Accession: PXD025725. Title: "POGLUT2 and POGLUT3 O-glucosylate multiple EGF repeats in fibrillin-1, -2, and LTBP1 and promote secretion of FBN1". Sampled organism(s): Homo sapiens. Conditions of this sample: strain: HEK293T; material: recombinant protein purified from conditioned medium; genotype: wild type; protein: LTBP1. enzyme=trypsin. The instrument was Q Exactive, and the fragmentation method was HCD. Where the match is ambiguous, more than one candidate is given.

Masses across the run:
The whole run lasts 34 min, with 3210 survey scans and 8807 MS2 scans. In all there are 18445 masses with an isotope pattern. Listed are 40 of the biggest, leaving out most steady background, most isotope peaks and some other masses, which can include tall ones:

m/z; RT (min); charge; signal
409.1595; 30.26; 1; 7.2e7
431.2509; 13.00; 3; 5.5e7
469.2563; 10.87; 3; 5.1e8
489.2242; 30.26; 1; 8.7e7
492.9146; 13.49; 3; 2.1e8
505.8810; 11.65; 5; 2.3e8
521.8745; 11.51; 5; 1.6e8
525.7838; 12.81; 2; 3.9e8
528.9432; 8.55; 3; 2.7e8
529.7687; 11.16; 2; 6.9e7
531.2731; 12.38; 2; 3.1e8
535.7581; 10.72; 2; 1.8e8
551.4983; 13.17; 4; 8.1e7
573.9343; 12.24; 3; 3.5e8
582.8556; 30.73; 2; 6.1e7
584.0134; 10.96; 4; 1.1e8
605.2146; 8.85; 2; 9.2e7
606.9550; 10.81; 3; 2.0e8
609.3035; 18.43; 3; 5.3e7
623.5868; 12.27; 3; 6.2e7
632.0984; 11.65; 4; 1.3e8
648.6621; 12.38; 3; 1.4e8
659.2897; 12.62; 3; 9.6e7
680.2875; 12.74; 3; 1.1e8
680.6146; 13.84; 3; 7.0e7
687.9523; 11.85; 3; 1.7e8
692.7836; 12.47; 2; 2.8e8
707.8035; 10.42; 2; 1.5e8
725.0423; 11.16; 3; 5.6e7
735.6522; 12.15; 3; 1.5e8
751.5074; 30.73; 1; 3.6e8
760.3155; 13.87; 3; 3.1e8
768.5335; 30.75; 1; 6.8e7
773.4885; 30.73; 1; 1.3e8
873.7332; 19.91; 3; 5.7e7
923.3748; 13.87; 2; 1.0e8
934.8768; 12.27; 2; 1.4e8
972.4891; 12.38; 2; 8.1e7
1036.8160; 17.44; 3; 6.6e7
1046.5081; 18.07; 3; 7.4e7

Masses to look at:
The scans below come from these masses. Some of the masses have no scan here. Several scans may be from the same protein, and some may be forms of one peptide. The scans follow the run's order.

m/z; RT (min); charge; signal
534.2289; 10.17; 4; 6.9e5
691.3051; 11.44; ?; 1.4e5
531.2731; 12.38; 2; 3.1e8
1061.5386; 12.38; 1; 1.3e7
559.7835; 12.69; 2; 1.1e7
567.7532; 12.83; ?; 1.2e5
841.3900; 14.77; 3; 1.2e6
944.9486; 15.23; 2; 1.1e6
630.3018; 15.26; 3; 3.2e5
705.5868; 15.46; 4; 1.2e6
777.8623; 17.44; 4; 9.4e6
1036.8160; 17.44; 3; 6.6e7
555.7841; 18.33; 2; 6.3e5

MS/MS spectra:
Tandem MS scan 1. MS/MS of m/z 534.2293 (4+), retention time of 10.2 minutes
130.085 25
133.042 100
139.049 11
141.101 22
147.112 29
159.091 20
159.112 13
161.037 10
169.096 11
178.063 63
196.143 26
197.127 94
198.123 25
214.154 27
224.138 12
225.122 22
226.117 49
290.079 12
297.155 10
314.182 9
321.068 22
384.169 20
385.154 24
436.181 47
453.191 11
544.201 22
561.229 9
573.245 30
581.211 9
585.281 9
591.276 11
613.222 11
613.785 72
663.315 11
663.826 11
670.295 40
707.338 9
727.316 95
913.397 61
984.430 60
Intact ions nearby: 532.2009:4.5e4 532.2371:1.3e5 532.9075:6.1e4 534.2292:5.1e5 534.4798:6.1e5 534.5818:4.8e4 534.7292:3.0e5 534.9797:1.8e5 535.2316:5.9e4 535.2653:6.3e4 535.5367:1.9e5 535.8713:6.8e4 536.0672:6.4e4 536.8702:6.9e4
Peptide matches:
#1 QLC[+57.0215]C[+57.0215]C[+57.0215]SVGK[+57.0215]AWGPHC[+57.0215]EK, 90%
Explained peaks: 130.09 = y1-NH3, 133.04 = immonium C(cam), 147.11 = y1, 159.09 = immonium W, 214.15 = a2, 224.14 = b2-H2O, 225.12 = b2-NH3, 290.08 = int C[+57.0215]E, 314.18 = int GK[+57.0215]A, 321.07 = int C[+57.0215]C[+57.0215], 384.17 = b3-H2O, 385.15 = b3-NH3, 436.18 = y3, 544.20 = b4-H2O, 573.25 = y4, 585.28 = y9^2, 613.79 = y10^2, 663.32 = y11^2, 670.30 = y5, 727.32 = y6, 913.40 = y7, 984.43 = y8

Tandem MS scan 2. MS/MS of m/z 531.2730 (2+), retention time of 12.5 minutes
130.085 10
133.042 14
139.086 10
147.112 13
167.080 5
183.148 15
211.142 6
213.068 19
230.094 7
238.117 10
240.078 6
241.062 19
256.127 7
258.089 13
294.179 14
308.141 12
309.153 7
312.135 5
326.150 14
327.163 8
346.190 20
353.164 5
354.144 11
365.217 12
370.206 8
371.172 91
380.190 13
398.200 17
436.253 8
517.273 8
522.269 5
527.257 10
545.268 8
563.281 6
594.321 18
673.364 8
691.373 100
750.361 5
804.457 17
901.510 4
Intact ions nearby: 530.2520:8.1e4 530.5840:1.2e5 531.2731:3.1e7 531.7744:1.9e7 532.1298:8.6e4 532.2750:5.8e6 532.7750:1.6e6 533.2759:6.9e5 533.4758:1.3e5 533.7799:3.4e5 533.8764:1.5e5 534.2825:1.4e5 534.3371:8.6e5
Peptide matches:
#1 C[+57.0215]PLPGTAAFK, 99%
Explained peaks: 130.09 = y1-NH3, 133.04 = a1, 147.11 = y1, 183.15 = int PL-CO, 211.14 = int PL, 230.09 = a2, 238.12 = int PGT-H2O, 240.08 = b2-H2O, 256.13 = int PGT, 258.09 = b2, 294.18 = y2, 327.16 = int PGTA, 346.19 = y7^2, 353.16 = b3-H2O, 365.22 = y3, 371.17 = b3, 398.20 = int PGTAA, 436.25 = y4, 522.27 = precursor-H2O^2, 545.27 = int PGTAAF, 594.32 = y6, 673.36 = y7-H2O, 691.37 = y7, 750.36 = b8-H2O, 804.46 = y8, 901.51 = y9

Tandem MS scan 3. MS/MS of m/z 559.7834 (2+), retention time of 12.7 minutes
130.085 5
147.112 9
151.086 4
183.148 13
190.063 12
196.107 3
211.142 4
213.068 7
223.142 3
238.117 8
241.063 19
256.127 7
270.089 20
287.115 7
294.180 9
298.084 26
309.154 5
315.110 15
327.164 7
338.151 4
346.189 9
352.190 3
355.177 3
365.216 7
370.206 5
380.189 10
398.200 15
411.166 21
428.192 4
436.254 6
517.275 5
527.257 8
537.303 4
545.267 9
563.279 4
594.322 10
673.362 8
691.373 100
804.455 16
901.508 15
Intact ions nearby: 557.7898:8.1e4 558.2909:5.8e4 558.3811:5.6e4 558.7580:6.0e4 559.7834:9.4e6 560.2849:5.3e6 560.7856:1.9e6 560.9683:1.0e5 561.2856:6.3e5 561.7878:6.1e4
Against scan 2, this peptide measures about 57.02 Da heavier. Shared peaks include that scan's y2, y3, y4, y6, y7, y7^2, y8 and y9. Moved by the same mass: that scan's b2 to 315.11, b3 to 428.19.
Peptide matches:
#1 [+57.0215]-C[+57.0215]PLPGTAAFK, 90%
Explained peaks: 130.09 = y1-NH3, 147.11 = y1, 183.15 = int PL-CO, 190.06 = a1, 211.14 = int PL, 238.12 = int PGT-H2O, 256.13 = int PGT, 287.12 = a2, 294.18 = y2, 315.11 = b2, 327.16 = int PGTA, 346.19 = y7^2, 365.22 = y3, 398.20 = int PGTAA, 428.19 = b3, 436.25 = y4, 537.30 = y5, 545.27 = int PGTAAF, 594.32 = y6, 673.36 = y7-H2O, 691.37 = y7, 804.46 = y8, 901.51 = y9

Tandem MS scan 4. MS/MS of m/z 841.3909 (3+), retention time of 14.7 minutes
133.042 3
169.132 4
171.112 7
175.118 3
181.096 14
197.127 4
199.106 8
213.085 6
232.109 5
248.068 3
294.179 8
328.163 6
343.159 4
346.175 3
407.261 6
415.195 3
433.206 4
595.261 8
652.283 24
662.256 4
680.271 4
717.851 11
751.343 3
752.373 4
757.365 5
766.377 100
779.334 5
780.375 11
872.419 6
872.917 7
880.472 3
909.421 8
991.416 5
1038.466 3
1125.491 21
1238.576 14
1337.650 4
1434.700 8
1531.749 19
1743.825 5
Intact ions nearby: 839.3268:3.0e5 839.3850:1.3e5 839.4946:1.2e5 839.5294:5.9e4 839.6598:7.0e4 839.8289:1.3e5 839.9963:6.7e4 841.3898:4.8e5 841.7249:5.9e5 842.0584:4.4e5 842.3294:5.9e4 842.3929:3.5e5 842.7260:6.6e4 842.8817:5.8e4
Peptide matches:
#1 PTFSSC[+57.0215]VPDPPVISEEKGPC[+57.0215]YR, 99%
Explained peaks: 133.04 = immonium C(cam), 169.13 = int VP-CO, 171.11 = a2, 175.12 = y1, 181.10 = b2-H2O, 197.13 = int VP, 199.11 = b2, 213.09 = int PD, 248.07 = int SC[+57.0215], 294.18 = int PPV, 328.16 = b3-H2O, 346.18 = b3, 407.26 = int PPVI, 415.20 = b4-H2O, 433.21 = b4, 595.26 = y4, 652.28 = y5, 662.26 = b6-H2O, 680.27 = b6, 717.85 = y12^2, 751.34 = a7, 757.37 = y13-H2O^2, 766.38 = y13^2, 779.33 = b7, 780.38 = y6, 872.42 = y15^2, 872.92 = y15^2+i, 909.42 = y7, 991.42 = b9, 1038.47 = y8, 1125.49 = y9, 1238.58 = y10, 1337.65 = y11, 1434.70 = y12, 1531.75 = y13, 1743.83 = y15

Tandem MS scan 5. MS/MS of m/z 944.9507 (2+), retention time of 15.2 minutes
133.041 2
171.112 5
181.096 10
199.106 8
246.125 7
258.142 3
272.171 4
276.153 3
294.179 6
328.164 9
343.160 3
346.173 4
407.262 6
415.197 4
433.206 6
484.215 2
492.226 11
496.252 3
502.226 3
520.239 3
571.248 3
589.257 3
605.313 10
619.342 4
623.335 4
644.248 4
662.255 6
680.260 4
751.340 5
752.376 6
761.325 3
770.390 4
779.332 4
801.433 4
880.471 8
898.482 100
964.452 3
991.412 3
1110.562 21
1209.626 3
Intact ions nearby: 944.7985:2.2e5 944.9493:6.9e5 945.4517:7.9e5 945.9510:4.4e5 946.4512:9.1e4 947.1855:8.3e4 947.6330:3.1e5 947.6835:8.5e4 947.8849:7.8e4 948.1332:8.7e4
Against scan 4, the neutral mass is about 633.26 Da lighter. The peaks in common include scan 4's b2, b3, b4, b6, b7 and b9. Shifted by that mass: that scan's y7 to 276.15 (y2 here), y9 to 492.23 (y4 here), y10 to 605.31 (y5 here), y12 to 801.43 (y7 here), y13 to 898.48 (y8 here).
Peptide matches:
#1 PTFSSC[+57.0215]VPDPPVISEEK, 99%
Explained peaks: 133.04 = immonium C(cam), 171.11 = a2, 181.10 = b2-H2O, 199.11 = b2, 258.14 = y2-H2O, 276.15 = y2, 294.18 = int PPV, 328.16 = b3-H2O, 346.17 = b3, 407.26 = int PPVI, 415.20 = b4-H2O, 433.21 = b4, 492.23 = y4, 502.23 = b5-H2O, 520.24 = b5, 605.31 = y5, 619.34 = int PDPPVI, 623.34 = int PPVISE, 662.26 = b6-H2O, 680.26 = b6, 751.34 = a7, 761.33 = b7-H2O, 779.33 = b7, 801.43 = y7, 880.47 = y8-H2O, 898.48 = y8, 991.41 = b9, 1110.56 = y10, 1209.63 = y11

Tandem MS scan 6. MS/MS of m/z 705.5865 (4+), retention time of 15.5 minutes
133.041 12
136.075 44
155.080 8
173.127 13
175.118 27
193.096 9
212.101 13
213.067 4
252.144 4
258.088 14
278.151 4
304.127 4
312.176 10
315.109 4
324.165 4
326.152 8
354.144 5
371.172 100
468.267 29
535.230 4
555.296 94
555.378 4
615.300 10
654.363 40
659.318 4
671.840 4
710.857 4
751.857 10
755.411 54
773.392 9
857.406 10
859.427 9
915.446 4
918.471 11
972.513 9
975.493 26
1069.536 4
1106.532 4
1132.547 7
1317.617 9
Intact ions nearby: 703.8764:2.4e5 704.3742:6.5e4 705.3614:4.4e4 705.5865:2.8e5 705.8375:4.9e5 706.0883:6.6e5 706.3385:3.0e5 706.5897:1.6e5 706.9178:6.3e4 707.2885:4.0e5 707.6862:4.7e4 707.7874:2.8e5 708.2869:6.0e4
Peptide matches:
#1 C[+57.0215]PLPGTAAFK[+57.0215]EIC[+57.0215]PGGMGYTVSGVHR, 55%
#2 C[+57.0215]PLPGTAAFKE[+57.0215]IC[+57.0215]PGGMGYTVSGVHR, 15%
The fragments leave the site open.
Explained peaks for the leading candidate: 133.04 = a1, 136.08 = immonium Y, 155.08 = int PG, 175.12 = y1, 212.10 = int PGG, 258.09 = b2, 278.15 = y5^2, 312.18 = y2, 315.11 = int C[+57.0215]PG, 371.17 = b3, 468.27 = y4, 555.30 = y5, 615.30 = b11^2, 654.36 = y6, 659.32 = y13^2, 671.84 = b12^2, 751.86 = b13^2, 755.41 = y7, 857.41 = b16^2, 918.47 = y8, 975.49 = y9, 1106.53 = y10, 1317.62 = y13

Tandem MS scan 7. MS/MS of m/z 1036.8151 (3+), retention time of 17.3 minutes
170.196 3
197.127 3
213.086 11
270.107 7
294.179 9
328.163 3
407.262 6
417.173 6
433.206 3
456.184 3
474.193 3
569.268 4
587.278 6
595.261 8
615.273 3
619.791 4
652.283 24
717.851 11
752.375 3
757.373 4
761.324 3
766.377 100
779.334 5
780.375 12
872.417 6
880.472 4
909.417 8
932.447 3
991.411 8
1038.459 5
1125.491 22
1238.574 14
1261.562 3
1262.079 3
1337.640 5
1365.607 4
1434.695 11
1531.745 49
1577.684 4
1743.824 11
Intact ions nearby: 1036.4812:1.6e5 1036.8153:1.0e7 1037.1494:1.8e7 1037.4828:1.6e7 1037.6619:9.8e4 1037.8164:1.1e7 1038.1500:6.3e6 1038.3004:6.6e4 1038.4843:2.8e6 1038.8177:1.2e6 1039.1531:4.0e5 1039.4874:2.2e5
Relative to scan 4, the neutral mass is about 586.27 Da heavier. Shared peaks include that scan's y10, y11, y12, y12^2, y13, y13^2, y15 and y15^2. Shifted by that mass: that scan's b3 to 932.45 (b9 here), b7 to 1365.61 (b13 here), b9 to 1577.68 (b15 here).
Peptide matches:
#1 IGFGPDPTFSSC[+57.0215]VPDPPVISEEKGPC[+57.0215]YR, 90%
Explained peaks: 197.13 = int VP, 213.09 = int PD, 270.11 = int GPD, 294.18 = int PPV, 407.26 = int PPVI, 417.17 = int FGPD, 433.21 = int PTFS, 569.27 = b6-H2O, 587.28 = b6, 595.26 = y4, 619.79 = y10^2, 652.28 = y5, 717.85 = y12^2, 757.37 = y13-H2O^2, 766.38 = y13^2, 780.38 = y6, 872.42 = y15^2, 909.42 = y7, 932.45 = b9, 1038.46 = y8, 1125.49 = y9, 1238.57 = y10, 1337.64 = y11, 1365.61 = b13, 1434.70 = y12, 1531.75 = y13, 1577.68 = b15, 1743.82 = y15

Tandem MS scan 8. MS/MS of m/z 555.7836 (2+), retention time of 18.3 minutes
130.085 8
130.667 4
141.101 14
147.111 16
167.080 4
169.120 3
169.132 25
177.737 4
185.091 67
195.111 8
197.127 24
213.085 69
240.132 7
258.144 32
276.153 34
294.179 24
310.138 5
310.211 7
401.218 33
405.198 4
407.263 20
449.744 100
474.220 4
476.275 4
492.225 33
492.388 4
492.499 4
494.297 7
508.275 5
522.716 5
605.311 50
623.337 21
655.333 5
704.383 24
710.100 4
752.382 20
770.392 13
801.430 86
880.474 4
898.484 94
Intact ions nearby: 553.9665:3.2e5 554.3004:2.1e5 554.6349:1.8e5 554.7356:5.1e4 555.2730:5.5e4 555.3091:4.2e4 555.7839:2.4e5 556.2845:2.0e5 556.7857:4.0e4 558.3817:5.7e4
Compared with scan 5, this peptide measures about 778.33 Da lighter. Shared peaks include scan 5's y2, y4, y5, y7 and y8.
Peptide matches:
#1 PDPPVISEEK, 99%
Explained peaks: 130.09 = y1-NH3, 147.11 = y1, 169.13 = int PV-CO, 185.09 = a2, 195.11 = int PP, 197.13 = int PV, 213.09 = b2, 258.14 = y2-H2O, 276.15 = y2, 294.18 = int PPV, 310.14 = b3, 310.21 = int PVI, 401.22 = y7^2, 405.20 = y3, 407.26 = int PPVI, 449.74 = y8^2, 474.22 = y4-H2O, 492.23 = y4, 494.30 = int PPVIS, 605.31 = y5, 623.34 = int PPVISE, 704.38 = y6, 801.43 = y7, 880.47 = y8-H2O, 898.48 = y8

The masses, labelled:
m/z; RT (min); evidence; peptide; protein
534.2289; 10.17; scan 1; QLC[+57.0215]C[+57.0215]C[+57.0215]SVGK[+57.0215]AWGPHC[+57.0215]EK; LTBP1
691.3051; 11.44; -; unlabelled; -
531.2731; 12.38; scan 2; C[+57.0215]PLPGTAAFK; LTBP1
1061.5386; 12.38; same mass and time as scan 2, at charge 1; C[+57.0215]PLPGTAAFK; LTBP1
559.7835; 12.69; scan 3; [+57.0215]-C[+57.0215]PLPGTAAFK; LTBP1
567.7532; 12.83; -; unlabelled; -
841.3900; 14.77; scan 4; PTFSSC[+57.0215]VPDPPVISEEKGPC[+57.0215]YR; LTBP1
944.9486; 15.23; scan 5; PTFSSC[+57.0215]VPDPPVISEEK; LTBP1
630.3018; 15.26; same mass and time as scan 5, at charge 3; PTFSSC[+57.0215]VPDPPVISEEK; LTBP1
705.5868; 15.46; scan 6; C[+57.0215]PLPGTAAFK[+57.0215]EIC[+57.0215]PGGMGYTVSGVHR (uncertain); LTBP1, if the peptide is right
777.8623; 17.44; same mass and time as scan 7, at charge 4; IGFGPDPTFSSC[+57.0215]VPDPPVISEEKGPC[+57.0215]YR; LTBP1
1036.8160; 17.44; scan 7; IGFGPDPTFSSC[+57.0215]VPDPPVISEEKGPC[+57.0215]YR; LTBP1
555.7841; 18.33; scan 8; PDPPVISEEK; LTBP1

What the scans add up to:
- Scans 1, 2, 3, 4, 5, 7 and 8: 6 peptides of Latent-transforming growth factor beta-binding protein 1 (LTBP1, Q14766). These scans cover residues 654-681 and 700-726 of its 1721 residues. Scan 6 may belong here too.